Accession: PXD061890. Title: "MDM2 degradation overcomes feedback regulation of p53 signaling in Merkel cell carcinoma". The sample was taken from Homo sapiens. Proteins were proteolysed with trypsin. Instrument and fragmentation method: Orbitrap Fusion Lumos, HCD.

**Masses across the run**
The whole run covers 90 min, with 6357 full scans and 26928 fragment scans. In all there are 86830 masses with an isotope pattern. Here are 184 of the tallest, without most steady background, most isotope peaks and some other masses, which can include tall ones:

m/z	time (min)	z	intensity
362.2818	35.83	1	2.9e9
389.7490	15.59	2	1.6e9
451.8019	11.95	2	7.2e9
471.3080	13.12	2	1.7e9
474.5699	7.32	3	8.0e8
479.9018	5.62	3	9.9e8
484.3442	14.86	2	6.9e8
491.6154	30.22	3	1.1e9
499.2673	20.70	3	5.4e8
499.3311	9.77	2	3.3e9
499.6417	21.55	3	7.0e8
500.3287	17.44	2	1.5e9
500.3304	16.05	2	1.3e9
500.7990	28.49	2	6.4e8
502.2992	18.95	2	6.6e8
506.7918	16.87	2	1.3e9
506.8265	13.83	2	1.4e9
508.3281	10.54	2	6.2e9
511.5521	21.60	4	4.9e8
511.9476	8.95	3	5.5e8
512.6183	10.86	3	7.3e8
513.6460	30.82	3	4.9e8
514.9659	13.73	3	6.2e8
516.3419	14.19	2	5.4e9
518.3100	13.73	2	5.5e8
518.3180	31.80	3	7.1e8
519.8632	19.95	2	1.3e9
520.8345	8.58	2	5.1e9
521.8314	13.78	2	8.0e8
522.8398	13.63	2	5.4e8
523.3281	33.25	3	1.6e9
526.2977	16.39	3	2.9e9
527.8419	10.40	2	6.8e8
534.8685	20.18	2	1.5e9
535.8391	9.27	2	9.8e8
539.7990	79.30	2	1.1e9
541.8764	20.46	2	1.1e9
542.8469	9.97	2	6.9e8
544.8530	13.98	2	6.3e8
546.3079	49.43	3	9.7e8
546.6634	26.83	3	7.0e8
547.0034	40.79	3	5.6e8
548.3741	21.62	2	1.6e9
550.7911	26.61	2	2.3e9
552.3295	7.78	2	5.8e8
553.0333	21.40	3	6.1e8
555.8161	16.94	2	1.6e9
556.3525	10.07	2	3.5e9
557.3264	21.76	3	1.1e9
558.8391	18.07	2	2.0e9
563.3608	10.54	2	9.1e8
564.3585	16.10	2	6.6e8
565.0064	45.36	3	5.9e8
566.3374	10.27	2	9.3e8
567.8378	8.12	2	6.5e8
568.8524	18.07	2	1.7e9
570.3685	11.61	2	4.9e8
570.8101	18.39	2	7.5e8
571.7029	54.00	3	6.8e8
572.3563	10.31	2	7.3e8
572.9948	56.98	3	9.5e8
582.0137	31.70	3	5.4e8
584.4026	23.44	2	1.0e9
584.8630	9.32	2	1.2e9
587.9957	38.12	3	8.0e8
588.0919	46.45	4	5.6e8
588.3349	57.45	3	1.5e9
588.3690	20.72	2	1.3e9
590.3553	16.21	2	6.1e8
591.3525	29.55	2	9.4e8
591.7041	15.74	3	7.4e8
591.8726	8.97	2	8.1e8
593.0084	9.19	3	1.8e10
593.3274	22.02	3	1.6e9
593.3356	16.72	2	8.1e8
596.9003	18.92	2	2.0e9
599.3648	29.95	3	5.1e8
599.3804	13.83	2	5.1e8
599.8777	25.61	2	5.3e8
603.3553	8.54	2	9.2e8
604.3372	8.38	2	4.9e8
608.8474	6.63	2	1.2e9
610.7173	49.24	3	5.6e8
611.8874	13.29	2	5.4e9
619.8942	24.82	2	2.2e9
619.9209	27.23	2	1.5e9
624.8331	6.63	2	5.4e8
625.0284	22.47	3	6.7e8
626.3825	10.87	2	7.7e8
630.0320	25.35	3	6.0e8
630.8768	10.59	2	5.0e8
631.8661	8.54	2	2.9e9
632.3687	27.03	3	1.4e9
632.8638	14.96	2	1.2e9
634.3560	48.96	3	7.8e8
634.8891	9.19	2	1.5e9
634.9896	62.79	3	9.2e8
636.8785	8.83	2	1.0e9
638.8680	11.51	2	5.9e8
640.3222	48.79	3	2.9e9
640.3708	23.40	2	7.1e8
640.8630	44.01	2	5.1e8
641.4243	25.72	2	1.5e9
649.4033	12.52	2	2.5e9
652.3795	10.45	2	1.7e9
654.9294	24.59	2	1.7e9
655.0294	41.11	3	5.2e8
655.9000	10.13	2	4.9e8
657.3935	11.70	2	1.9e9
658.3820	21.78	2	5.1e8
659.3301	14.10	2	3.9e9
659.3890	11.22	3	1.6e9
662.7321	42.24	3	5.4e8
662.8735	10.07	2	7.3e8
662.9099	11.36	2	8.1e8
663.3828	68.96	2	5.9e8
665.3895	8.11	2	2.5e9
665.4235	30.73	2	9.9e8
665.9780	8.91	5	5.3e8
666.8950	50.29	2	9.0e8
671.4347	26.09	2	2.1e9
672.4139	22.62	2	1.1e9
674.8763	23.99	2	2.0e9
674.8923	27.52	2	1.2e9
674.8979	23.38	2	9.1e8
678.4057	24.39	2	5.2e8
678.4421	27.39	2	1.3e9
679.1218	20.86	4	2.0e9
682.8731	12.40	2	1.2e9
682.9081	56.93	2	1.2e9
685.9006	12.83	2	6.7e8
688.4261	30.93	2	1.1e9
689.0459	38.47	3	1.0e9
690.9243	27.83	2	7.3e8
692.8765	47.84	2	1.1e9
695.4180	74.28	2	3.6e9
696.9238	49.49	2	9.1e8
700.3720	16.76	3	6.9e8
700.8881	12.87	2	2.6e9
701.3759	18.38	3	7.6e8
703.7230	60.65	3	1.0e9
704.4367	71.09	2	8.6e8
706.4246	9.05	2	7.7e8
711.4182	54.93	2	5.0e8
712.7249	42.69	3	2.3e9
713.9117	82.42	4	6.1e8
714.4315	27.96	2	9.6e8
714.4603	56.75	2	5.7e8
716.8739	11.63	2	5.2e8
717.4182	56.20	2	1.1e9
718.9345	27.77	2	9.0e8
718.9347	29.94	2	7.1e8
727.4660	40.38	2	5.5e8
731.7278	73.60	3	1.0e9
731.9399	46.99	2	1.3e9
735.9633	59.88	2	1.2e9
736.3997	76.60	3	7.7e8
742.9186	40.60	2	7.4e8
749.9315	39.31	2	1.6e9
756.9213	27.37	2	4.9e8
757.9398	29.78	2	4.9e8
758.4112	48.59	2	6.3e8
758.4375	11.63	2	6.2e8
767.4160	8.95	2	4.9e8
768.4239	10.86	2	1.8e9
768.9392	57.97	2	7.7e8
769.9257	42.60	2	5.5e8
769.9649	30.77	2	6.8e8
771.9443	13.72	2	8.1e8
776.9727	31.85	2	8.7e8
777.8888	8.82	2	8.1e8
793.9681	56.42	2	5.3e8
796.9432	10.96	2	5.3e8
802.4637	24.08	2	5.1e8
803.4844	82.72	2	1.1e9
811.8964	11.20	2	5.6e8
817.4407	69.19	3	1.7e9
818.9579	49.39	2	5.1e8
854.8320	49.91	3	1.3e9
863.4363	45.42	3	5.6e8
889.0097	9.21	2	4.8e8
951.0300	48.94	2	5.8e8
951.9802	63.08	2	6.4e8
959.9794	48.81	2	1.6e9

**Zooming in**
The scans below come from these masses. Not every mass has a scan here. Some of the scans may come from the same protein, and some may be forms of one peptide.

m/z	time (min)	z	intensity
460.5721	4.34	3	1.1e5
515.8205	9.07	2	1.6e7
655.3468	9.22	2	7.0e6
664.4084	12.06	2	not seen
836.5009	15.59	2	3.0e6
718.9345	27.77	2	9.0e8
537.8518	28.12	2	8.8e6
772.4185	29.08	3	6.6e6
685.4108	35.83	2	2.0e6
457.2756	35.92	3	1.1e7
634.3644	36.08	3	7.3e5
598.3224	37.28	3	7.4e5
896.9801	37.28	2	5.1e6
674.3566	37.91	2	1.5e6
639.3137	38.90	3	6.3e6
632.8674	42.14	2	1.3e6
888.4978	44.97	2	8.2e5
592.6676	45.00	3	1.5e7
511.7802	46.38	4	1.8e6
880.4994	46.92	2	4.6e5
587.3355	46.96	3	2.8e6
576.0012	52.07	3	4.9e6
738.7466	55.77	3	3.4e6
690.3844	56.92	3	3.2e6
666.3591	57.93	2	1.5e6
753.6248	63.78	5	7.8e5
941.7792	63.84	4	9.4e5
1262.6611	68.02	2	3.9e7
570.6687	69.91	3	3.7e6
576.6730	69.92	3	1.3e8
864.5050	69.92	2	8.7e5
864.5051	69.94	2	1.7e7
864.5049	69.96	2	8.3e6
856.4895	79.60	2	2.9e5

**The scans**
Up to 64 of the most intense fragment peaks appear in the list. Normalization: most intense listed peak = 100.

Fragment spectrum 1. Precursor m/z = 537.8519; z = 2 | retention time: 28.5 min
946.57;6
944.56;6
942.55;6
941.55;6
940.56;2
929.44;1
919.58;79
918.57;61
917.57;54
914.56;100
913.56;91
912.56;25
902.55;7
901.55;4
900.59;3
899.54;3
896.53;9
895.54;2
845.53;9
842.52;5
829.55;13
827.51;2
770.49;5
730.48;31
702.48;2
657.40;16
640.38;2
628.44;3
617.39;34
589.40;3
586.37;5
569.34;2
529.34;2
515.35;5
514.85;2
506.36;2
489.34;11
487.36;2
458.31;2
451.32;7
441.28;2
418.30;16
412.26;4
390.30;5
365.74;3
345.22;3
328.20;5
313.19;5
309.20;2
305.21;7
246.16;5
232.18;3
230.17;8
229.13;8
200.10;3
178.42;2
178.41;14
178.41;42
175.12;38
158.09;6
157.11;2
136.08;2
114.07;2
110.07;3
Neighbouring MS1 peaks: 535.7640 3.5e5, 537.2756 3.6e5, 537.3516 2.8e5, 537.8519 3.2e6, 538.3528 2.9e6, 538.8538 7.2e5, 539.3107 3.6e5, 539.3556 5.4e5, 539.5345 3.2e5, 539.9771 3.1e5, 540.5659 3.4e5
Peptide call: [TMTpro]-IAQLVAR
Match confidence: very strong, 99%
Source protein: Tudor domain-containing protein 7 (TDRD7, Q8NHU6)
Labelled peaks: 175.12 [y1]; 246.16 [y2]; 345.22 [y3]; 458.31 [y4]; 586.37 [y5]; 657.40 [y6]; 418.30 [b1]; 489.34 [b2]; 617.39 [b3]; 730.48 [b4]; 829.55 [b5]; 900.59 [b6]; 157.11 [y1-H2O]; 158.09 [y1-NH3]; 229.13 [y2-NH3]; 328.20 [y3-NH3]; 441.28 [y4-NH3]; 569.34 [y5-NH3]; 640.38 [y6-NH3]; 390.30 [a1]; 589.40 [a3]; 702.48 [a4]; 529.34 [parent-NH3++]; 313.19 [internal-AQL]; 412.26 [internal-AQLV]; 305.21 [whole tag]

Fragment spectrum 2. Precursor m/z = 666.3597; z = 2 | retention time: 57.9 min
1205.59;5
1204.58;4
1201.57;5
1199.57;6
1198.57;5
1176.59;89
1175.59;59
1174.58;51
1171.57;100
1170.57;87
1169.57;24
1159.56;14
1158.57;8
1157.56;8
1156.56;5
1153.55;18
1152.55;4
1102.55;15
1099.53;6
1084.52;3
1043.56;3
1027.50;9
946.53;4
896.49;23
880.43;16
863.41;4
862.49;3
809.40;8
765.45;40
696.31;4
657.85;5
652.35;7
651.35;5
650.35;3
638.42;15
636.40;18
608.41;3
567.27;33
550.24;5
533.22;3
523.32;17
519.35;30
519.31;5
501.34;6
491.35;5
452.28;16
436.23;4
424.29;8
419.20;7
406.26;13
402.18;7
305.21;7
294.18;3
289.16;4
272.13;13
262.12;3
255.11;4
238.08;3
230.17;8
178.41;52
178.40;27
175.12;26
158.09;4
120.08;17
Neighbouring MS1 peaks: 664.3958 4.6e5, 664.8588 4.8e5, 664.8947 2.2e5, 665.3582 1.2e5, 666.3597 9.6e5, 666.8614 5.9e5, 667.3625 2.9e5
Peptide call: [TMTpro]-FALEMFNR
Match confidence: very strong, 99%
Source protein: Cathepsin F (CTSF, Q9UBX1)
Labelled peaks: 175.12 [y1]; 289.16 [y2]; 436.23 [y3]; 567.27 [y4]; 696.31 [y5]; 809.40 [y6]; 880.43 [y7]; 452.28 [b1]; 523.32 [b2]; 636.40 [b3]; 765.45 [b4]; 896.49 [b5]; 1043.56 [b6]; 158.09 [y1-NH3]; 272.13 [y2-NH3]; 419.20 [y3-NH3]; 550.24 [y4-NH3]; 863.41 [y7-NH3]; 424.29 [a1]; 608.41 [a3]; 657.85 [parent-NH3++]; 120.08 [immonium F]; 305.21 [whole tag]

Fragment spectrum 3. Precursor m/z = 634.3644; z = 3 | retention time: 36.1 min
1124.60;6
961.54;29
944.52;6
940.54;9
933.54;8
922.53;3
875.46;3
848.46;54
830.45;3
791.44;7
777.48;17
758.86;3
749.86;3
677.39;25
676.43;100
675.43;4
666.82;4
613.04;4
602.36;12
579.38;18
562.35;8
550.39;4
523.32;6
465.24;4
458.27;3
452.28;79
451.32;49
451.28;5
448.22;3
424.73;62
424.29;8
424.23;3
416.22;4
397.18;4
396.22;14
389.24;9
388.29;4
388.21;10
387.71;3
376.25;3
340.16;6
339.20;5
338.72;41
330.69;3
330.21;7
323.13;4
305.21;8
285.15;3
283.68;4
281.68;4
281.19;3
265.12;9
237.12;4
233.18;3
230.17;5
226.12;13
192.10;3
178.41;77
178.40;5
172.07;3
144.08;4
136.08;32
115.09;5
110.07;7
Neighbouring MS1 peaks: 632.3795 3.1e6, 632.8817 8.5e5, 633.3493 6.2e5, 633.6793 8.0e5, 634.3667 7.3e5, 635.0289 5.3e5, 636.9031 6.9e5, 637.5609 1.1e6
Peptide call: [TMTpro]-FPQNGLYTPQK[TMTpro]
Match confidence: very strong, 99%
Source protein: Phospholipid-transporting ATPase IF (ATP11B, Q9Y2G3)
Labelled peaks: 451.32 [y1]; 579.38 [y2]; 676.43 [y3]; 338.72 [y3++]; 777.48 [y4]; 389.24 [y4++]; 940.54 [y5]; 452.28 [b1]; 677.39 [b3]; 791.44 [b4]; 848.46 [b5]; 961.54 [b6]; 1124.60 [b7]; 562.35 [y2-NH3]; 281.68 [y2-NH3++]; 330.21 [y3-NH3++]; 922.53 [y5-H2O]; 830.45 [b5-H2O]; 944.52 [b6-NH3]; 424.29 [a1]; 933.54 [a6]; 144.08 [internal-NG-CO]; 172.07 [internal-NG]; 226.12 [internal-PQ]; 237.12 [internal-YT-CO]; 265.12 [internal-YT]; 285.15 [internal-NGL]; 340.16 [internal-PQN]; 397.18 [internal-PQNG]; 448.22 [internal-NGLY]; 136.08 [immonium Y]; 305.21 [whole tag]

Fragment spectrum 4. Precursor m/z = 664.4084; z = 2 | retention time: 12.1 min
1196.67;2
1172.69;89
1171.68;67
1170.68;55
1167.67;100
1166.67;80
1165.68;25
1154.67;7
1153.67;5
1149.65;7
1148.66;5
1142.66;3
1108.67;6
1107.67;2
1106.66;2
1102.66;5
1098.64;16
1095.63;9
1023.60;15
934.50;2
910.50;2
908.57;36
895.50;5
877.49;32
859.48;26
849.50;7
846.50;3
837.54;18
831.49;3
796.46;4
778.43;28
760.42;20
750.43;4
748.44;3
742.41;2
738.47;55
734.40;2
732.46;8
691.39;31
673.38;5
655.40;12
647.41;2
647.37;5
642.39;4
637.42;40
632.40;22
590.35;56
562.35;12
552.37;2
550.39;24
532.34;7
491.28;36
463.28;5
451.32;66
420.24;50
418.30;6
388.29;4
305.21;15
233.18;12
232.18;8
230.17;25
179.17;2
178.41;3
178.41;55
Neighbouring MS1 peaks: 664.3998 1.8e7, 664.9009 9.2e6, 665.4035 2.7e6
Peptide call: [TMTpro]-DAVTSVK[TMTpro]
Match confidence: very strong, 99%
Source protein: ADP-ribosylation factor-like protein 6 (ARL6, Q9H0F7)
Labelled peaks: 451.32 [y1]; 550.39 [y2]; 637.42 [y3]; 738.47 [y4]; 837.54 [y5]; 908.57 [y6]; 420.24 [b1]; 491.28 [b2]; 590.35 [b3]; 691.39 [b4]; 778.43 [b5]; 877.49 [b6]; 673.38 [b4-H2O]; 760.42 [b5-H2O]; 859.48 [b6-H2O]; 463.28 [a2]; 562.35 [a3]; 750.43 [a5]; 849.50 [a6]; 655.40 [parent-H2O++]; 305.21 [whole tag]

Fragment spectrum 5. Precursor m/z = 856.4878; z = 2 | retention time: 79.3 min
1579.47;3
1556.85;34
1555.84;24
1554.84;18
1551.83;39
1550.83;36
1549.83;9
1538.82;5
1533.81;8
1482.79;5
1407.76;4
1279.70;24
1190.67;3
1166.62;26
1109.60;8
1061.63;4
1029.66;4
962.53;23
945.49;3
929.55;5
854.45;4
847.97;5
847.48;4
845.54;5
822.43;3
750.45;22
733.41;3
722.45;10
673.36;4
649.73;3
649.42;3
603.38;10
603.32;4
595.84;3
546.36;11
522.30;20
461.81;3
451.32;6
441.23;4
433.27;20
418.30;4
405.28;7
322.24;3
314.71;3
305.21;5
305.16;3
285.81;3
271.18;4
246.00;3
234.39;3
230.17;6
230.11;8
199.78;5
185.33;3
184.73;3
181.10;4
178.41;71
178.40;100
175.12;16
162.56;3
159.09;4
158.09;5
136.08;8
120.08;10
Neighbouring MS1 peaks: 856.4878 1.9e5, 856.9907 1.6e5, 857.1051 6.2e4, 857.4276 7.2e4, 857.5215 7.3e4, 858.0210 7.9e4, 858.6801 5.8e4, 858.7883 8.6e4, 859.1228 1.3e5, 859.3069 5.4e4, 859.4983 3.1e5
Peptide call: [TMTpro]-QLGFPTLEAYLR
Match confidence: very strong, 99%
Source protein: Tudor domain-containing protein 7 (TDRD7, Q8NHU6)
Labelled peaks: 175.12 [y1]; 522.30 [y4]; 962.53 [y8]; 1109.60 [y9]; 1166.62 [y10]; 1279.70 [y11]; 433.27 [b1]; 546.36 [b2]; 603.38 [b3]; 750.45 [b4]; 1061.63 [b7]; 1190.67 [b8]; 158.09 [y1-NH3]; 271.18 [y2-NH3]; 945.49 [y8-NH3]; 733.41 [b4-NH3]; 405.28 [a1]; 722.45 [a4]; 847.97 [parent-NH3++]; 441.23 [internal-PTLE]; 120.08 [immonium F]; 136.08 [immonium Y]; 305.21 [whole tag]

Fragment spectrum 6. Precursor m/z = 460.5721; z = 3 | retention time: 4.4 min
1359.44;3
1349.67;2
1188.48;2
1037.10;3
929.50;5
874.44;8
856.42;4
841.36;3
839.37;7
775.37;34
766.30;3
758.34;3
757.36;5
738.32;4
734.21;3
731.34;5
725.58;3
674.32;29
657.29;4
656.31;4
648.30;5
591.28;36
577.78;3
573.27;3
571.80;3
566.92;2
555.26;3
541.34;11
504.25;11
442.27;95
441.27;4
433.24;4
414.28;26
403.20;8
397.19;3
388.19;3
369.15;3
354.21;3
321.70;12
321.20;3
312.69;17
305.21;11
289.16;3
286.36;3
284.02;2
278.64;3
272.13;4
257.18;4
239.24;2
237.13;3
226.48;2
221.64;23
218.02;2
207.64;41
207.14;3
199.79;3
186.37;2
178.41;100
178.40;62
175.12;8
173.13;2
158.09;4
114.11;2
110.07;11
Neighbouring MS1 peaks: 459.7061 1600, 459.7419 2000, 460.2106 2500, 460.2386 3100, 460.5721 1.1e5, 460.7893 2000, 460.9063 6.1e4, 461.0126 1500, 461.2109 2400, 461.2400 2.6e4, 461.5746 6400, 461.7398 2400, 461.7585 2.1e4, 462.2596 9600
Peptide call: [TMTpro]-HVTM[Oxidation]STNNR
Match confidence: very strong, 99%
Source protein: Tudor domain-containing protein 7 (TDRD7, Q8NHU6)
Labelled peaks: 175.12 [y1]; 289.16 [y2]; 403.20 [y3]; 504.25 [y4]; 591.28 [y5]; 738.32 [y6]; 839.37 [y7]; 442.27 [b1]; 221.64 [b1++]; 541.34 [b2]; 321.70 [b3++]; 158.09 [y1-NH3]; 272.13 [y2-NH3]; 573.27 [y5-H2O]; 674.32 [y6-CH4SO]; 775.37 [y7-CH4SO]; 874.44 [y8-CH4SO]; 312.69 [b3-H2O++]; 414.28 [a1]; 110.07 [immonium H]; 305.21 [whole tag]

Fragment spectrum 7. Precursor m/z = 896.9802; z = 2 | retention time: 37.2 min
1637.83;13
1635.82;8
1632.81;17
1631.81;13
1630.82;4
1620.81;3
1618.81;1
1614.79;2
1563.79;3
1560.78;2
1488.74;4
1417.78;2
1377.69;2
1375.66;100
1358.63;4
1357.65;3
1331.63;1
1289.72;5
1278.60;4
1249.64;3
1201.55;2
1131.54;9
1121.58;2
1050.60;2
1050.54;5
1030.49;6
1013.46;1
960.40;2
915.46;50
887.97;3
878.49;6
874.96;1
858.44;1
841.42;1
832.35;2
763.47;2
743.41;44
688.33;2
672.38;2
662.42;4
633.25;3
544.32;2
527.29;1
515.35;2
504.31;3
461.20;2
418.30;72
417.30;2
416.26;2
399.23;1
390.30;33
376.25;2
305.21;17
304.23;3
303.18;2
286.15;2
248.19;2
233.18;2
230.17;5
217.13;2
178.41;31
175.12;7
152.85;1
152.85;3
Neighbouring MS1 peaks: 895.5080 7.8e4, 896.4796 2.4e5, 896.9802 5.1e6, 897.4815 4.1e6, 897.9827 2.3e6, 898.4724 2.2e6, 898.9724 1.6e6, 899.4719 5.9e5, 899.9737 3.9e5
Peptide call: [TMTpro]-LPFTDGDAQQLQR
Match confidence: very strong, 99%
Source protein: Rap1 GTPase-activating protein 2 (RAP1GAP2, Q684P5)
Labelled peaks: 175.12 [y1]; 303.18 [y2]; 416.26 [y3]; 544.32 [y4]; 672.38 [y5]; 743.41 [y6]; 858.44 [y7]; 915.46 [y8]; 1030.49 [y9]; 1131.54 [y10]; 1278.60 [y11]; 1375.66 [y12]; 688.33 [y12++]; 418.30 [b1]; 515.35 [b2]; 662.42 [b3]; 763.47 [b4]; 878.49 [b5]; 1050.54 [b7]; 1121.58 [b8]; 1249.64 [b9]; 1377.69 [b10]; 286.15 [y2-NH3]; 399.23 [y3-NH3]; 527.29 [y4-NH3]; 841.42 [y7-NH3]; 1013.46 [y9-NH3]; 1357.65 [y12-H2O]; 1358.63 [y12-NH3]; 390.30 [a1]; 887.97 [parent-H2O++]; 461.20 [internal-PFTD]; 633.25 [internal-PFTDGD]; 305.21 [whole tag]

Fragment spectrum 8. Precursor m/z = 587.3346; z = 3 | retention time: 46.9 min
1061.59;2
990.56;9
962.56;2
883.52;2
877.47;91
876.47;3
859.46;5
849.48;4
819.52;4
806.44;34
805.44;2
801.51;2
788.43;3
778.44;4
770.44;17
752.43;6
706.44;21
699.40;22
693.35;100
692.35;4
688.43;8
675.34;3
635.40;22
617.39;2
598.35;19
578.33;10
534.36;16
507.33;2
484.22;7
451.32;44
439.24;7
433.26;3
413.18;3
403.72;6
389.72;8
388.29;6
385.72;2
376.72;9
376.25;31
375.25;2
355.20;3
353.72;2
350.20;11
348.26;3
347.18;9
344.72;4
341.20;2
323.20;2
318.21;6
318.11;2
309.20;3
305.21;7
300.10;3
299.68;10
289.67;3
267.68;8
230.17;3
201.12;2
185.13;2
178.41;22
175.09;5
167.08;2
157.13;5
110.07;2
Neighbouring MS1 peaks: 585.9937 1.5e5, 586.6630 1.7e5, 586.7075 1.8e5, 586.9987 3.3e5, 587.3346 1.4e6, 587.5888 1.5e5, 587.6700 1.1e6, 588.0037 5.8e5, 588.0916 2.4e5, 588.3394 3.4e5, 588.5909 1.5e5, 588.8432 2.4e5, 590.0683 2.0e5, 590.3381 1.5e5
Peptide call: [TMTpro]-AW[Oxidation]DIAIATM[Oxidation]K[TMTpro]
Match confidence: strong, 90%
Source protein: Peptidyl-prolyl cis-trans isomerase FKBP4 (FKBP4, Q02790)
Labelled peaks: 451.32 [y1]; 598.35 [y2]; 299.68 [y2++]; 699.40 [y3]; 350.20 [y3++]; 770.44 [y4]; 385.72 [y4++]; 883.52 [y5]; 376.25 [b1]; 578.33 [b2]; 693.35 [b3]; 806.44 [b4]; 877.47 [b5]; 990.56 [b6]; 1061.59 [b7]; 534.36 [y2-CH4SO]; 267.68 [y2-CH4SO++]; 635.40 [y3-CH4SO]; 318.21 [y3-CH4SO++]; 341.20 [y3-H2O++]; 706.44 [y4-CH4SO]; 752.43 [y4-H2O]; 353.72 [y4-CH4SO++]; 376.72 [y4-H2O++]; 819.52 [y5-CH4SO]; 433.26 [y5-H2O++]; 675.34 [b3-H2O]; 788.43 [b4-H2O]; 859.46 [b5-H2O]; 348.26 [a1]; 778.44 [a4]; 849.48 [a5]; 962.56 [a6]; 157.13 [internal-IA-CO]; 185.13 [internal-IA]; 318.11 [internal-W[Oxidation]D]; 305.21 [whole tag]

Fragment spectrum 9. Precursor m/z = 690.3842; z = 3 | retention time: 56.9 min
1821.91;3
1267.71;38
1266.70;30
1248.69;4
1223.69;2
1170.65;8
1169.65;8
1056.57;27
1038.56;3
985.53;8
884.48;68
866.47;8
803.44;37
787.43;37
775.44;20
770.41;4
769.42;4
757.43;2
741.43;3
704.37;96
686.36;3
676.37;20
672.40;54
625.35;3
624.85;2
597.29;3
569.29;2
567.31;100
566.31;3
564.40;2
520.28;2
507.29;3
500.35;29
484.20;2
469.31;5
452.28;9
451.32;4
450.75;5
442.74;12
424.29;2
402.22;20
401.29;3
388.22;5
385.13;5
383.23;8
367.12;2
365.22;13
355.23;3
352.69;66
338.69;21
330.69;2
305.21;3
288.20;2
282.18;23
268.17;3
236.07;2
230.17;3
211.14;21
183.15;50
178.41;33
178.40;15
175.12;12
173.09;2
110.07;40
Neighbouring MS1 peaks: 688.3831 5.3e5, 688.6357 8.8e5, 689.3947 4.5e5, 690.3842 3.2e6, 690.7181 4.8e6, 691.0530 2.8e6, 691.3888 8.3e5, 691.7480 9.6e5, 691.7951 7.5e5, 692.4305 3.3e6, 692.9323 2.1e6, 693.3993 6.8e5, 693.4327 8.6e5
Peptide call: [TMTpro]-FDHVPLATPN[Deamidated]GDVLIR
Match confidence: very strong, 99%
Source protein: ATP-binding cassette sub-family D member 3 (ABCD3, P28288)
Labelled peaks: 175.12 [y1]; 288.20 [y2]; 401.29 [y3]; 500.35 [y4]; 672.40 [y6]; 787.43 [y7]; 884.48 [y8]; 442.74 [y8++]; 985.53 [y9]; 1056.57 [y10]; 1169.65 [y11]; 1266.70 [y12]; 452.28 [b1]; 567.31 [b2]; 704.37 [b3]; 352.69 [b3++]; 803.44 [b4]; 402.22 [b4++]; 450.75 [b5++]; 507.29 [b6++]; 769.42 [y7-H2O]; 770.41 [y7-NH3]; 866.47 [y8-H2O]; 1038.56 [y10-H2O]; 1248.69 [y12-H2O]; 624.85 [y12-H2O++]; 686.36 [b3-H2O]; 424.29 [a1]; 676.37 [a3]; 775.44 [a4]; 173.09 [internal-AT]; 183.15 [internal-PL-CO]; 211.14 [internal-PL]; 282.18 [internal-PLA]; 383.23 [internal-PLAT]; 385.13 [internal-PN[Deamidated]GD]; 484.20 [internal-PN[Deamidated]GDV]; 597.29 [internal-PN[Deamidated]GDVL]; 110.07 [immonium H]; 305.21 [whole tag]; 625.35 [y12-H2O++ M+1]; 1170.65 [y11 M+1]; 1267.71 [y12 M+1]

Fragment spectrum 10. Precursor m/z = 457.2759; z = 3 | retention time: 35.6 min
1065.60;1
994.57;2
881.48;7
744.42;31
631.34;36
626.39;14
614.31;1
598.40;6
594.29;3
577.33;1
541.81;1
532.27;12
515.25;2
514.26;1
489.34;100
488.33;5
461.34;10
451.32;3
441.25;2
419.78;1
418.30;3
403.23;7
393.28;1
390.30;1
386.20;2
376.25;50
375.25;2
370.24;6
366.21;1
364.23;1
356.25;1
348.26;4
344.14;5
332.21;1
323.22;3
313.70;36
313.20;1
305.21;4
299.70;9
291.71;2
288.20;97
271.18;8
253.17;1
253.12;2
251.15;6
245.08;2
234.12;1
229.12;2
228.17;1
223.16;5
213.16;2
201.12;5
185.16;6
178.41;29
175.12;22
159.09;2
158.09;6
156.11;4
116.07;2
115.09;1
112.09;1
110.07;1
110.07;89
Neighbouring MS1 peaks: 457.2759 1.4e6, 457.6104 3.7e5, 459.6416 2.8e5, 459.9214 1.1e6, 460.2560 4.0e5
Peptide call: [TMTpro]-ALHLVEDLR
Match confidence: very strong, 99%
Source protein: Liprin-beta-1 (PPFIBP1, Q86W92)
Labelled peaks: 175.12 [y1]; 288.20 [y2]; 403.23 [y3]; 532.27 [y4]; 631.34 [y5]; 744.42 [y6]; 881.48 [y7]; 441.25 [y7++]; 994.57 [y8]; 376.25 [b1]; 489.34 [b2]; 626.39 [b3]; 313.70 [b3++]; 370.24 [b4++]; 419.78 [b5++]; 541.81 [b7++]; 158.09 [y1-NH3]; 271.18 [y2-NH3]; 386.20 [y3-NH3]; 514.26 [y4-H2O]; 515.25 [y4-NH3]; 614.31 [y5-NH3]; 348.26 [a1]; 461.34 [a2]; 598.40 [a3]; 185.16 [internal-LV-CO]; 201.12 [internal-VE-CO]; 213.16 [internal-LV]; 223.16 [internal-LH-CO]; 229.12 [internal-VE]; 245.08 [internal-ED]; 251.15 [internal-LH]; 344.14 [internal-VED]; 364.23 [internal-LHL]; 110.07 [immonium H]; 112.09 [immonium R-NH3]; 305.21 [whole tag]

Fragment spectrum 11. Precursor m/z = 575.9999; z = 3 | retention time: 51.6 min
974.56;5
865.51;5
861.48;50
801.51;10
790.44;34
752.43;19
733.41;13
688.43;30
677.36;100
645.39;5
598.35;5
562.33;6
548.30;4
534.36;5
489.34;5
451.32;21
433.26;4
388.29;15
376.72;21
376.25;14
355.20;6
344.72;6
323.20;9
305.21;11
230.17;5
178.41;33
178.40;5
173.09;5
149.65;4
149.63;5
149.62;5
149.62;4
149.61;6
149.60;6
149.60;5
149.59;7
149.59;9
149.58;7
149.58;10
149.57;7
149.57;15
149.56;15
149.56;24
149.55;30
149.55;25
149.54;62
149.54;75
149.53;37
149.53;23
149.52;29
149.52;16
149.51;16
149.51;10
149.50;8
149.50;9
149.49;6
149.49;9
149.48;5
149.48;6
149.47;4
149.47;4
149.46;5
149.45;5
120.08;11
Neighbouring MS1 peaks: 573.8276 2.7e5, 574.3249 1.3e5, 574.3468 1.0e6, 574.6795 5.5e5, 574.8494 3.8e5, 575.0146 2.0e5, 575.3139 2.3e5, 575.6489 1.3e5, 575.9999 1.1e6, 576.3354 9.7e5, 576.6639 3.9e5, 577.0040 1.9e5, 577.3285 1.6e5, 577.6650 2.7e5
Against scan 8, this peptide measures about 34.00 Da lighter. The peaks in common include that scan's b1, y1 and y2.
Peptide call: [TMTpro]-AWDIAIAT[Dehydrated]M[Oxidation]K[TMTpro]
Match confidence: strong, 90%
Source protein: Peptidyl-prolyl cis-trans isomerase FKBP4 (FKBP4, Q02790)
Labelled peaks: 451.32 [y1]; 598.35 [y2]; 752.43 [y4]; 376.72 [y4++]; 865.51 [y5]; 433.26 [y5++]; 376.25 [b1]; 562.33 [b2]; 677.36 [b3]; 790.44 [b4]; 861.48 [b5]; 974.56 [b6]; 534.36 [y2-CH4SO]; 688.43 [y4-CH4SO]; 344.72 [y4-CH4SO++]; 801.51 [y5-CH4SO]; 305.21 [whole tag]

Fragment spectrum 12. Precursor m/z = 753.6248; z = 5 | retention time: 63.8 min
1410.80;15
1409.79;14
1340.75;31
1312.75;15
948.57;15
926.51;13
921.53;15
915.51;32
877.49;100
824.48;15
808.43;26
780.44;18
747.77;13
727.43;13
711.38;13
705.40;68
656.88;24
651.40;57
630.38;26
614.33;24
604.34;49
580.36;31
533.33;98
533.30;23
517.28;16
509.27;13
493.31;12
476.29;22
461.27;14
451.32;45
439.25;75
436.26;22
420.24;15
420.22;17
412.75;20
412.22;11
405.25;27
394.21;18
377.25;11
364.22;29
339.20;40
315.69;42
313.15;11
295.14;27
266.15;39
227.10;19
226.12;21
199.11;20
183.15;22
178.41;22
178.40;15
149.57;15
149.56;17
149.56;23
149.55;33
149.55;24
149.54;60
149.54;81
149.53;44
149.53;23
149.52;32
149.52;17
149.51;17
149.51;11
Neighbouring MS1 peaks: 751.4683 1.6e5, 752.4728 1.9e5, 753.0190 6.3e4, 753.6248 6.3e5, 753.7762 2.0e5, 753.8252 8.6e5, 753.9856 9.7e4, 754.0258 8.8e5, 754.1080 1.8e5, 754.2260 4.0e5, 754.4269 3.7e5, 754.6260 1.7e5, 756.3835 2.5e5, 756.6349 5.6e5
Peptide call: [TMTpro]-DLPPPPPPPQPPAPIQPQSVPPPIQPEAEK[TMTpro]
Match confidence: strong, 90%
Source protein: Protein PRRC2C (PRRC2C, Q9Y520)
Labelled peaks: 451.32 [y1]; 580.36 [y2]; 651.40 [y3]; 780.44 [y4]; 877.49 [y5]; 439.25 [y5++]; 1312.75 [y9]; 656.88 [y9++]; 1409.79 [y10]; 705.40 [y10++]; 420.24 [b1]; 533.33 [b2]; 630.38 [b3]; 727.43 [b4]; 824.48 [b5]; 921.53 [b6]; 1340.75 [b10]; 266.15 [internal-PPA]; 295.14 [internal-PQS-H2O]; 313.15 [internal-PQS]; 339.20 [internal-PIQ]; 394.21 [internal-QPPA]; 405.25 [internal-LPPP]; 412.22 [internal-PQSV]; 420.22 [internal-PPPQ]; 436.26 [internal-PIQP]; 476.29 [internal-PPAPI]; 509.27 [internal-PQSVP]; 517.28 [internal-PPPPQ]; 604.34 [internal-PPAPIQ]; 614.33 [internal-PPPPPQ]; 1410.80 [y10 M+1]

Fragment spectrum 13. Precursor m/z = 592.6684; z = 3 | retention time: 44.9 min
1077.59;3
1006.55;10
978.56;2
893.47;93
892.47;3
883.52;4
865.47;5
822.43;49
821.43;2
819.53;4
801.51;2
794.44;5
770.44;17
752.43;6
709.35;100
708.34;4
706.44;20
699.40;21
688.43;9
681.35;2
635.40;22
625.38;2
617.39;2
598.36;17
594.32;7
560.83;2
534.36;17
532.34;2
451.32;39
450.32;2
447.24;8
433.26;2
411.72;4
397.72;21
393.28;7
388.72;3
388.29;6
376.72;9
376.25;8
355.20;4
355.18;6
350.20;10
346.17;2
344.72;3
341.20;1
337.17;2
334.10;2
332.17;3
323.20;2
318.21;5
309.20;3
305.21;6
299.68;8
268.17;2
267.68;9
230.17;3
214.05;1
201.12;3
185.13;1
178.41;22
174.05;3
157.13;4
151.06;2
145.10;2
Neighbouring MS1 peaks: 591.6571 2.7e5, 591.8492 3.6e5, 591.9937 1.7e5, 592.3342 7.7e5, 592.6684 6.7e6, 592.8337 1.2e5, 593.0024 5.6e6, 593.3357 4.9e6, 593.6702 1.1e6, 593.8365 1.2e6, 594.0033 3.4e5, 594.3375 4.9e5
Compared with scan 8, the neutral mass is about 16.00 Da heavier. Recurring here: scan 8's b1, y1, y2, y2++, y3, y3++, y4 and y5. Shifted by that mass: scan 8's b2 to 594.32, b3 to 709.35, b4 to 822.43, b5 to 893.47, b6 to 1006.55.
Peptide call: [TMTpro]-AW[Dioxidation]DIAIATM[Oxidation]K[TMTpro]
Match confidence: strong, 90%
Source protein: Peptidyl-prolyl cis-trans isomerase FKBP4 (FKBP4, Q02790)
Labelled peaks: 451.32 [y1]; 598.36 [y2]; 299.68 [y2++]; 699.40 [y3]; 350.20 [y3++]; 770.44 [y4]; 883.52 [y5]; 376.25 [b1]; 594.32 [b2]; 709.35 [b3]; 822.43 [b4]; 893.47 [b5]; 1006.55 [b6]; 1077.59 [b7]; 534.36 [y2-CH4SO]; 267.68 [y2-CH4SO++]; 635.40 [y3-CH4SO]; 318.21 [y3-CH4SO++]; 341.20 [y3-H2O++]; 706.44 [y4-CH4SO]; 752.43 [y4-H2O]; 376.72 [y4-H2O++]; 819.53 [y5-CH4SO]; 433.26 [y5-H2O++]; 681.35 [a3]; 794.44 [a4]; 865.47 [a5]; 978.56 [a6]; 157.13 [internal-IA-CO]; 185.13 [internal-IA]; 334.10 [internal-W[Dioxidation]D]; 305.21 [whole tag]

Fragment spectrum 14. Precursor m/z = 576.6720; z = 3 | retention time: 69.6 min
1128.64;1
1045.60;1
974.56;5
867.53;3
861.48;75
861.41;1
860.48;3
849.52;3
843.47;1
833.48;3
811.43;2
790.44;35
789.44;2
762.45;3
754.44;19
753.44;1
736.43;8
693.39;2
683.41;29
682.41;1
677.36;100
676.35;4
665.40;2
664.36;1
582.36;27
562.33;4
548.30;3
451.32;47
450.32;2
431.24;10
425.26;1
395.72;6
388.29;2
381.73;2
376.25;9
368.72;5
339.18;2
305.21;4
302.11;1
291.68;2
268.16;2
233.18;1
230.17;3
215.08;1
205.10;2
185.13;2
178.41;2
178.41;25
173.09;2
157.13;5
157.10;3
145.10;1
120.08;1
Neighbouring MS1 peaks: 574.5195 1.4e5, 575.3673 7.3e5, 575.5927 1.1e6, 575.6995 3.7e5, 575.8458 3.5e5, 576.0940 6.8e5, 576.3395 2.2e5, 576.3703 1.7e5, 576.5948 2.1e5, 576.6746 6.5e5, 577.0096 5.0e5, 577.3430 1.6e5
Compared with scan 11, this peptide measures about 2.02 Da heavier. Shared peaks include that scan's b1, b2, b3, b4, b5, b6 and y1. Moved by the same mass: that scan's y4 to 754.44, y5 to 867.53.
Peptide call: [TMTpro]-AWDIAIATMK[TMTpro]
Match confidence: very strong, 99%
Source protein: Peptidyl-prolyl cis-trans isomerase FKBP4 (FKBP4, Q02790)
Labelled peaks: 451.32 [y1]; 582.36 [y2]; 291.68 [y2++]; 683.41 [y3]; 754.44 [y4]; 867.53 [y5]; 376.25 [b1]; 562.33 [b2]; 677.36 [b3]; 790.44 [b4]; 861.48 [b5]; 974.56 [b6]; 1045.60 [b7]; 665.40 [y3-H2O]; 736.43 [y4-H2O]; 368.72 [y4-H2O++]; 849.52 [y5-H2O]; 425.26 [y5-H2O++]; 843.47 [b5-H2O]; 1128.64 [b8-H2O]; 762.45 [a4]; 833.48 [a5]; 145.10 [internal-AT-CO]; 157.13 [internal-IA-CO]; 173.09 [internal-AT]; 185.13 [internal-IA]; 302.11 [internal-WD]; 305.21 [whole tag]

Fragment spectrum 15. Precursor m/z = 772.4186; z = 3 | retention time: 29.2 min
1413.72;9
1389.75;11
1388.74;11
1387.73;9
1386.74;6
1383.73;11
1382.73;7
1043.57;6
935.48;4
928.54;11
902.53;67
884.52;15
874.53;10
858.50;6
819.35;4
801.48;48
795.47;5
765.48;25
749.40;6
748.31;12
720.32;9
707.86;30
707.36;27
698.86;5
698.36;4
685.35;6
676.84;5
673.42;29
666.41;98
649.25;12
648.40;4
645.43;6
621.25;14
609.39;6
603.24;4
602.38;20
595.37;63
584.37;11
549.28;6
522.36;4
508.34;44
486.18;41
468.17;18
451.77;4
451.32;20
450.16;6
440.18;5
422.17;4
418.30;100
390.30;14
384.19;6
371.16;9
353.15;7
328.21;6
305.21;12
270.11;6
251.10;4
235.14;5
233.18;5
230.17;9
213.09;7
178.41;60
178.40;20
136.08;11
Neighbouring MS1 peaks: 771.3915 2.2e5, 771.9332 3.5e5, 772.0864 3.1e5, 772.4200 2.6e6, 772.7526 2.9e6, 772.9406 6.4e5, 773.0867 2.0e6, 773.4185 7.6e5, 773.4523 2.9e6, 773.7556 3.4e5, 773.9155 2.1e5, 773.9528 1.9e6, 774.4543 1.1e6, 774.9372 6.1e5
Peptide call: [TMTpro]-LPSAQTPN[Deamidated]GTDYVASGK[TMTpro]
Match confidence: strong, 95%
Source protein: Protein PRRC2C (PRRC2C, Q9Y520)
Labelled peaks: 451.32 [y1]; 508.34 [y2]; 595.37 [y3]; 666.41 [y4]; 765.48 [y5]; 928.54 [y6]; 1043.57 [y7]; 1413.72 [y11]; 707.36 [y11++]; 418.30 [b1]; 602.38 [b3]; 673.42 [b4]; 801.48 [b5]; 902.53 [b6]; 648.40 [y4-H2O]; 698.36 [y11-H2O++]; 584.37 [b3-H2O]; 884.52 [b6-H2O]; 390.30 [a1]; 645.43 [a4]; 874.53 [a6]; 213.09 [internal-PN[Deamidated]]; 270.11 [internal-PN[Deamidated]G]; 371.16 [internal-TPN[Deamidated]G]; 384.19 [internal-PSAQ]; 486.18 [internal-PN[Deamidated]GTD]; 649.25 [internal-PN[Deamidated]GTDY]; 136.08 [immonium Y]; 305.21 [whole tag]; 698.86 [y11-H2O++ M+1]; 707.86 [y11++ M+1]

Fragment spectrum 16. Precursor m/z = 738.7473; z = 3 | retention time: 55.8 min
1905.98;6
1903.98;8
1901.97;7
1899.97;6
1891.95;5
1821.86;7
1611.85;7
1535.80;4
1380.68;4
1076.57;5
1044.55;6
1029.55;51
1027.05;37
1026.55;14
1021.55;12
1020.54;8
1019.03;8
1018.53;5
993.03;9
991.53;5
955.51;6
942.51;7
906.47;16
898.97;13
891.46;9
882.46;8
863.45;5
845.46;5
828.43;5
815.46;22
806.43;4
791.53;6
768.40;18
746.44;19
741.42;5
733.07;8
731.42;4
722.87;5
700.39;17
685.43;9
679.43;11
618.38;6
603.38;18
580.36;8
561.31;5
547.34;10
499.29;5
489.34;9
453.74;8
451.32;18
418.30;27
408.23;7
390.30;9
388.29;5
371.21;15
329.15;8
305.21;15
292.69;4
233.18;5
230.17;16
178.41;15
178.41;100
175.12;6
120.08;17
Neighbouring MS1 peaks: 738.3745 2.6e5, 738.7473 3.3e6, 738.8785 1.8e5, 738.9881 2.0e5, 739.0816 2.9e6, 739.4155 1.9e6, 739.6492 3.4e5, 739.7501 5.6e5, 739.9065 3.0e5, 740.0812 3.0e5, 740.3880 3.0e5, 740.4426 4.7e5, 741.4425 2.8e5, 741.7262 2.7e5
Peptide call: [TMTpro]-IANPDQLLTQDVEK[TMTpro] with a sodium ion in place of a proton (+21.982 Da) (unlocalised)
Match confidence: strong, 90%
Source protein: ATP-binding cassette sub-family D member 3 (ABCD3, P28288)
Labelled peaks: 451.32 [y1]; 580.36 [y2]; 679.43 [y3]; 700.39 [y9++]; 1611.85 [y11]; 806.43 [y11++]; 863.45 [y12++]; 898.97 [y13++]; 418.30 [b1]; 489.34 [b2]; 603.38 [b3]; 815.46 [b5]; 1535.80 [b11]; 390.30 [a1]; 733.07 [parent-NH3+++]; 305.21 [whole tag]

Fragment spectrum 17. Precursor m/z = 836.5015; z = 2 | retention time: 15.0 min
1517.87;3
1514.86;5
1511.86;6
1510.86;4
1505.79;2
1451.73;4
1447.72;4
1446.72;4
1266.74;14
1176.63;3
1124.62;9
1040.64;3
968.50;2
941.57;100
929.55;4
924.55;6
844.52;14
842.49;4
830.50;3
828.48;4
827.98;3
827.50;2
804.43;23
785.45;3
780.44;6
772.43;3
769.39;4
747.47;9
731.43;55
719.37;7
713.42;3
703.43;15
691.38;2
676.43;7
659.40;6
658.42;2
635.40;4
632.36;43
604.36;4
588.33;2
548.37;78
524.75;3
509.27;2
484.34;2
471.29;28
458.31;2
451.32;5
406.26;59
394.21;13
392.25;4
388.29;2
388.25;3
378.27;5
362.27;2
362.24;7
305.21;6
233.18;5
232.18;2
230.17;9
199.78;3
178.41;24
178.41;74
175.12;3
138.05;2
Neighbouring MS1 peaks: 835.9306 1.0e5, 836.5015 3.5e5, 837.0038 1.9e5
Peptide call: [TMTpro]-TPEVPPAQPK[TMTpro]
Match confidence: very strong, 99%
Source protein: Protein PRRC2C (PRRC2C, Q9Y520)
Labelled peaks: 451.32 [y1]; 548.37 [y2]; 676.43 [y3]; 747.47 [y4]; 844.52 [y5]; 941.57 [y6]; 471.29 [y6++]; 1040.64 [y7]; 1266.74 [y9]; 406.26 [b1]; 632.36 [b3]; 731.43 [b4]; 828.48 [b5]; 1124.62 [b8]; 658.42 [y3-H2O]; 659.40 [y3-NH3]; 924.55 [y6-NH3]; 713.42 [b4-H2O]; 378.27 [a1]; 604.36 [a3]; 703.43 [a4]; 827.50 [parent-H2O++]; 827.98 [parent-NH3++]; 394.21 [internal-PPAQ]; 305.21 [whole tag]

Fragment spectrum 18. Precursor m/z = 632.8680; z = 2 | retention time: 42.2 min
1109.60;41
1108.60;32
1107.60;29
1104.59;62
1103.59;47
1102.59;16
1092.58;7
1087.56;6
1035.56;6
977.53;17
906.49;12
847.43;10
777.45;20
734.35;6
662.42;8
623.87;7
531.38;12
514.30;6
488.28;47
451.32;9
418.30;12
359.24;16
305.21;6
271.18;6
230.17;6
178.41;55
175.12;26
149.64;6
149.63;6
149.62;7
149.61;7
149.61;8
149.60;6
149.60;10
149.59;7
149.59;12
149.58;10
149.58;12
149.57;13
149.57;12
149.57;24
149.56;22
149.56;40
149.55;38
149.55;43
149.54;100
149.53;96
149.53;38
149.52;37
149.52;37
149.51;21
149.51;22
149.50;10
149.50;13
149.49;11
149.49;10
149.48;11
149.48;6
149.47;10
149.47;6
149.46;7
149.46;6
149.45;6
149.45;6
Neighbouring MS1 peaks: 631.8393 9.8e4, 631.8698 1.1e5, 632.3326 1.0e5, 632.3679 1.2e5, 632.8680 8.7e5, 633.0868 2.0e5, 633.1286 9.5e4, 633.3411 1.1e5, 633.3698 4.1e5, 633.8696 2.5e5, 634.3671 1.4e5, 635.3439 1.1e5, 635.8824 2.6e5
Peptide call: [TMTpro]-LIMDEALR
Match confidence: very strong, 99%
Source protein: Kelch-like protein 25 (KLHL25, Q9H0H3)
Labelled peaks: 175.12 [y1]; 359.24 [y3]; 488.28 [y4]; 734.35 [y6]; 847.43 [y7]; 418.30 [b1]; 531.38 [b2]; 662.42 [b3]; 777.45 [b4]; 906.49 [b5]; 977.53 [b6]; 271.18 [y2-NH3]; 623.87 [parent-H2O++]; 305.21 [whole tag]

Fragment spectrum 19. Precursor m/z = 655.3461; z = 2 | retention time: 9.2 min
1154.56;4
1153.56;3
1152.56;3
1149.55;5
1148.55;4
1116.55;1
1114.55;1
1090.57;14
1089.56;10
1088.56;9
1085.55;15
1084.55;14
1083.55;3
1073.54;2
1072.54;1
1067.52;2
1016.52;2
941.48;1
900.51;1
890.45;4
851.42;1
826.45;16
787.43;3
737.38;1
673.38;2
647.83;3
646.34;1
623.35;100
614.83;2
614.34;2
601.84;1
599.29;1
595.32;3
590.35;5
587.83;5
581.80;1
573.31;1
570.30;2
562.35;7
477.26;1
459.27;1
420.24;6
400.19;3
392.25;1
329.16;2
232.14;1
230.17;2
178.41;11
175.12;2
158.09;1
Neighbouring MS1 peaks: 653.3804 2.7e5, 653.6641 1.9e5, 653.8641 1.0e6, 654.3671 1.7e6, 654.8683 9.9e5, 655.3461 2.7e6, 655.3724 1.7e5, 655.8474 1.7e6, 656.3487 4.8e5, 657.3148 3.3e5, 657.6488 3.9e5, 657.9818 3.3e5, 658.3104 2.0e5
Peptide call: [TMTpro]-DGIM[Oxidation]NLNGR
Match confidence: strong, 90%
Source protein: Transcription initiation factor IIA subunit 1 (GTF2A1, P52655)
Labelled peaks: 175.12 [y1]; 232.14 [y2]; 459.27 [y4]; 573.31 [y5]; 890.45 [y8]; 420.24 [b1]; 477.26 [b2]; 590.35 [b3]; 737.38 [b4]; 851.42 [b5]; 158.09 [y1-NH3]; 329.16 [y3-NH3]; 826.45 [y8-CH4SO]; 673.38 [b4-CH4SO]; 787.43 [b5-CH4SO]; 900.51 [b6-CH4SO]; 392.25 [a1]; 562.35 [a3]; 623.35 [parent-CH4SO++]; 646.34 [parent-H2O++]

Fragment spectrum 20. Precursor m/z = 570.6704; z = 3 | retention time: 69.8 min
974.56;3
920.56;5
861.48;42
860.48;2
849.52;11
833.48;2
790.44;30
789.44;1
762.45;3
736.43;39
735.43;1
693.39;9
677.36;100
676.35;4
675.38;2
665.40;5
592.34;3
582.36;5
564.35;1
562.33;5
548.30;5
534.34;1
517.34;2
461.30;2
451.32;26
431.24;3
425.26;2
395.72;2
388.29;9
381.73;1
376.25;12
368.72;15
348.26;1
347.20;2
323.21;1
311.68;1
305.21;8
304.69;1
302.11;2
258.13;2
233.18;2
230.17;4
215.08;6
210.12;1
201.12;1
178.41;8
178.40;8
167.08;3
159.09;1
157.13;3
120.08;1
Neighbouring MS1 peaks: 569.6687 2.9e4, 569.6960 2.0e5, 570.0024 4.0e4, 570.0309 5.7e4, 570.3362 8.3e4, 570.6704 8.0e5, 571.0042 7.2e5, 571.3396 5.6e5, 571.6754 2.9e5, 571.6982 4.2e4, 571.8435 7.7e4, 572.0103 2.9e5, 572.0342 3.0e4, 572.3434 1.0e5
Against scan 11, this peptide measures about 15.99 Da lighter. Shared peaks include scan 11's b1, b2, b3, b4, b5, b6 and y1. Moved by the same mass, divided by the ion's charge: that scan's y2 to 582.36, y4 to 736.43, y4++ to 368.72, y5 to 849.52, y5++ to 425.26.
Peptide call: [TMTpro]-AWDIAIAT[Dehydrated]MK[TMTpro]
Match confidence: strong, 90%
Source protein: Peptidyl-prolyl cis-trans isomerase FKBP4 (FKBP4, Q02790)
Labelled peaks: 451.32 [y1]; 582.36 [y2]; 665.40 [y3]; 736.43 [y4]; 368.72 [y4++]; 849.52 [y5]; 425.26 [y5++]; 920.56 [y6]; 376.25 [b1]; 562.33 [b2]; 677.36 [b3]; 790.44 [b4]; 861.48 [b5]; 974.56 [b6]; 564.35 [y2-H2O]; 348.26 [a1]; 534.34 [a2]; 762.45 [a4]; 833.48 [a5]; 215.08 [internal-T[Dehydrated]M]; 302.11 [internal-WD]; 159.09 [immonium W]; 305.21 [whole tag]

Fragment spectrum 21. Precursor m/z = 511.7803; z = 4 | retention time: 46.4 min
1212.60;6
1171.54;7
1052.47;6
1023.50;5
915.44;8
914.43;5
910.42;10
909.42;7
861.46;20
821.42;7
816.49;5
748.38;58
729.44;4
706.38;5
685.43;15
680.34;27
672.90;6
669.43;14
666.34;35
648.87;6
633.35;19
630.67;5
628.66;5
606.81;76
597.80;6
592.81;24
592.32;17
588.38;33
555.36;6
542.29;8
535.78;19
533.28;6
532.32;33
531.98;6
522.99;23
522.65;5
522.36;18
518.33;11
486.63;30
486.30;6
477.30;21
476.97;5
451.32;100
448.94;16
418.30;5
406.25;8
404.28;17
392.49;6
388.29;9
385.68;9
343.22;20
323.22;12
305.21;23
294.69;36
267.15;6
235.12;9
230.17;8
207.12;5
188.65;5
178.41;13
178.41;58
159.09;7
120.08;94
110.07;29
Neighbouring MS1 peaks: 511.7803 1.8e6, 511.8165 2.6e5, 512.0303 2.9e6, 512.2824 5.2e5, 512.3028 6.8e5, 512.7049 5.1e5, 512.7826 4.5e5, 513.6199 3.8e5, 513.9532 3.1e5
Peptide call: [TMTpro]-VNDDLISEFPHK[TMTpro] and a sodium ion in place of a proton (+21.982 Da), position not fixed by the fragments
Match confidence: strong, 90%
Source protein: Disks large homolog 3 (DLG3, Q92796)
Labelled peaks: 451.32 [y1]; 588.38 [y2]; 294.69 [y2++]; 685.43 [y3]; 343.22 [y3++]; 535.78 [y6++]; 592.32 [y7++]; 648.87 [y8++]; 706.38 [y9++]; 404.28 [b1]; 518.33 [b2]; 633.35 [b3]; 748.38 [b4]; 861.46 [b5]; 1212.60 [b8]; 207.12 [internal-PH-CO]; 235.12 [internal-PH]; 110.07 [immonium H]; 120.08 [immonium F]; 305.21 [whole tag]

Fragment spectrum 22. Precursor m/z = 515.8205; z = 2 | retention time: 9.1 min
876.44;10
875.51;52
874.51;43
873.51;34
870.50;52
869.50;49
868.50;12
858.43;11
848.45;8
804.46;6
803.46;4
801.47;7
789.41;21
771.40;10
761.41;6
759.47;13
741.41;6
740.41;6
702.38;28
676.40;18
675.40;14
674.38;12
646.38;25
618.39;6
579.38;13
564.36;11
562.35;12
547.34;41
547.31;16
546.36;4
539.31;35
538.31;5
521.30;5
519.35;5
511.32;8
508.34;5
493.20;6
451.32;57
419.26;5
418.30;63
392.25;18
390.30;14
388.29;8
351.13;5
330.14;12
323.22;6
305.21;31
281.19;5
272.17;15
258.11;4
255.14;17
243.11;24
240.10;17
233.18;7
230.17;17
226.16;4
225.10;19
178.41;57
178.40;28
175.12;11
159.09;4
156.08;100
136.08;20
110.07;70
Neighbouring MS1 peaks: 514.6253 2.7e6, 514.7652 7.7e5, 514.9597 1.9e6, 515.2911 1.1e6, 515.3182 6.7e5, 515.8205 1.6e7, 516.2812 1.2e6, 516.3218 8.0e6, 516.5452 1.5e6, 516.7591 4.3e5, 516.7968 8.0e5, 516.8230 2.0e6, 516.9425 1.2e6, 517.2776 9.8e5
Peptide call: [TMTpro]-NGVALPR
Match confidence: strong, 90%
Source protein: Tudor domain-containing protein 7 (TDRD7, Q8NHU6)
Labelled peaks: 175.12 [y1]; 272.17 [y2]; 419.26 [b1]; 646.38 [b4]; 759.47 [b5]; 255.14 [y2-NH3]; 618.39 [a4]; 305.21 [whole tag]

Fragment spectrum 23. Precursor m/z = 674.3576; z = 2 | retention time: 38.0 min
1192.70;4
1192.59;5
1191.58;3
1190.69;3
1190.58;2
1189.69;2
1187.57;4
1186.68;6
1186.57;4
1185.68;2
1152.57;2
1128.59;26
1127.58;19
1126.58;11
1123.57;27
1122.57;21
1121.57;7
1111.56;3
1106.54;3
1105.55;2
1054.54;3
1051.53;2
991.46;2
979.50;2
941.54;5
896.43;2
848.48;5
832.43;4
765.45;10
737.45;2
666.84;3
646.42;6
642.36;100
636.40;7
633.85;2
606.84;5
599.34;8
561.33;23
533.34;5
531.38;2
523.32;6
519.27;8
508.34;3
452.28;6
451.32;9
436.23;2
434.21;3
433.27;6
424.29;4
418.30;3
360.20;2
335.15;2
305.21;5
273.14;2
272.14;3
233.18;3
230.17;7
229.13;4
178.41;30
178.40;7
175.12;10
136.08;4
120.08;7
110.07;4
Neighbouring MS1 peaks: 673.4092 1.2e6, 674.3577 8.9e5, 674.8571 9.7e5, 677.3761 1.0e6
Against scan 2, the neutral mass is about 16.00 Da heavier. The peaks in common include scan 2's b1, b2, b3, b4, y1 and y3. Shifted by that mass: that scan's y7 to 896.43.
Peptide call: [TMTpro]-FALEM[Oxidation]FNR
Match confidence: strong, 90%
Source protein: Cathepsin F (CTSF, Q9UBX1)
Labelled peaks: 175.12 [y1]; 436.23 [y3]; 896.43 [y7]; 452.28 [b1]; 523.32 [b2]; 636.40 [b3]; 765.45 [b4]; 272.14 [y2-NH3]; 519.27 [y4-CH4SO]; 832.43 [y7-CH4SO]; 848.48 [b5-CH4SO]; 424.29 [a1]; 737.45 [a4]; 642.36 [parent-CH4SO++]; 120.08 [immonium F]; 305.21 [whole tag]

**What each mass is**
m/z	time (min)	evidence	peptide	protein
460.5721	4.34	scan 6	[TMTpro]-HVTM[Oxidation]STNNR	TDRD7
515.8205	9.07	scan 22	[TMTpro]-NGVALPR	TDRD7
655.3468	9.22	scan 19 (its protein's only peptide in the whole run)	[TMTpro]-DGIM[Oxidation]NLNGR	GTF2A1 (rests on one peptide)
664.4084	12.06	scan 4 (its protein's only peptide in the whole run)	[TMTpro]-DAVTSVK[TMTpro]	ARL6 (rests on one peptide)
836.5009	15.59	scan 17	[TMTpro]-TPEVPPAQPK[TMTpro]	PRRC2C
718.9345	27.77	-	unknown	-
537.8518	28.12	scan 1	[TMTpro]-IAQLVAR	TDRD7
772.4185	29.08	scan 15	[TMTpro]-LPSAQTPN[Deamidated]GTDYVASGK[TMTpro]	PRRC2C
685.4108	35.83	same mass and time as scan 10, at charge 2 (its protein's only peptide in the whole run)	[TMTpro]-ALHLVEDLR	PPFIBP1 (rests on one peptide)
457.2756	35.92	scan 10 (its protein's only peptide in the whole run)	[TMTpro]-ALHLVEDLR	PPFIBP1 (rests on one peptide)
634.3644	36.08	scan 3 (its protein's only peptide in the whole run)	[TMTpro]-FPQNGLYTPQK[TMTpro]	ATP11B (rests on one peptide)
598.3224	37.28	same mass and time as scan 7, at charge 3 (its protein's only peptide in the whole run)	[TMTpro]-LPFTDGDAQQLQR	RAP1GAP2 (rests on one peptide)
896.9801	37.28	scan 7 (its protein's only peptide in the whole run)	[TMTpro]-LPFTDGDAQQLQR	RAP1GAP2 (rests on one peptide)
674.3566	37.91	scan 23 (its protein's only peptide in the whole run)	[TMTpro]-FALEM[Oxidation]FNR	CTSF (rests on one peptide)
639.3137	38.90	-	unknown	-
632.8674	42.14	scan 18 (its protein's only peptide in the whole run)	[TMTpro]-LIMDEALR	KLHL25 (rests on one peptide)
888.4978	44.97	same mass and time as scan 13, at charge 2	[TMTpro]-AW[Dioxidation]DIAIATM[Oxidation]K[TMTpro]	FKBP4
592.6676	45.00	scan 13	[TMTpro]-AW[Dioxidation]DIAIATM[Oxidation]K[TMTpro]	FKBP4
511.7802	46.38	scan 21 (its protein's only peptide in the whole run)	[TMTpro]-VNDDLISEFPHK[TMTpro] plus a sodium ion in place of a proton (+21.982 Da), site not determined	DLG3 (rests on one peptide)
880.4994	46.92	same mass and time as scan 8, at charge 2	[TMTpro]-AW[Oxidation]DIAIATM[Oxidation]K[TMTpro]	FKBP4
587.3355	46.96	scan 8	[TMTpro]-AW[Oxidation]DIAIATM[Oxidation]K[TMTpro]	FKBP4
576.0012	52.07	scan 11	[TMTpro]-AWDIAIAT[Dehydrated]M[Oxidation]K[TMTpro]	FKBP4
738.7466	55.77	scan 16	[TMTpro]-IANPDQLLTQDVEK[TMTpro] with a sodium ion in place of a proton (+21.982 Da); the site is not settled	ABCD3
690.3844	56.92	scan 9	[TMTpro]-FDHVPLATPN[Deamidated]GDVLIR	ABCD3
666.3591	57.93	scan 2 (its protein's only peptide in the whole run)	[TMTpro]-FALEMFNR	CTSF (rests on one peptide)
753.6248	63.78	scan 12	[TMTpro]-DLPPPPPPPQPPAPIQPQSVPPPIQPEAEK[TMTpro]	PRRC2C
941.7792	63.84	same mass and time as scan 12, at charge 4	[TMTpro]-DLPPPPPPPQPPAPIQPQSVPPPIQPEAEK[TMTpro]	PRRC2C
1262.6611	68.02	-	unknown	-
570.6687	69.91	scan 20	[TMTpro]-AWDIAIAT[Dehydrated]MK[TMTpro]	FKBP4
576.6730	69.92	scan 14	[TMTpro]-AWDIAIATMK[TMTpro]	FKBP4
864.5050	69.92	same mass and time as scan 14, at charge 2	[TMTpro]-AWDIAIATMK[TMTpro]	FKBP4
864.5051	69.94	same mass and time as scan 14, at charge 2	[TMTpro]-AWDIAIATMK[TMTpro]	FKBP4
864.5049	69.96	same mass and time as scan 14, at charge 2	[TMTpro]-AWDIAIATMK[TMTpro]	FKBP4
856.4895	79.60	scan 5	[TMTpro]-QLGFPTLEAYLR	TDRD7

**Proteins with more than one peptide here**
- Scans 1, 5, 6 and 22: 4 peptides of Tudor domain-containing protein 7 (TDRD7, Q8NHU6). These scans cover residues 20-26, 43-54, 83-89 and 180-188 of its 1098 residues.
- Scans 9 and 16: 2 peptides of ATP-binding cassette sub-family D member 3 (ABCD3, P28288). These scans cover residues 182-195 and 442-457 of its 659 residues.
- Scans 12, 15 and 17: 3 peptides of Protein PRRC2C (PRRC2C, Q9Y520). These scans cover residues 96-105, 1057-1086 and 1960-1976 of its 2896 residues.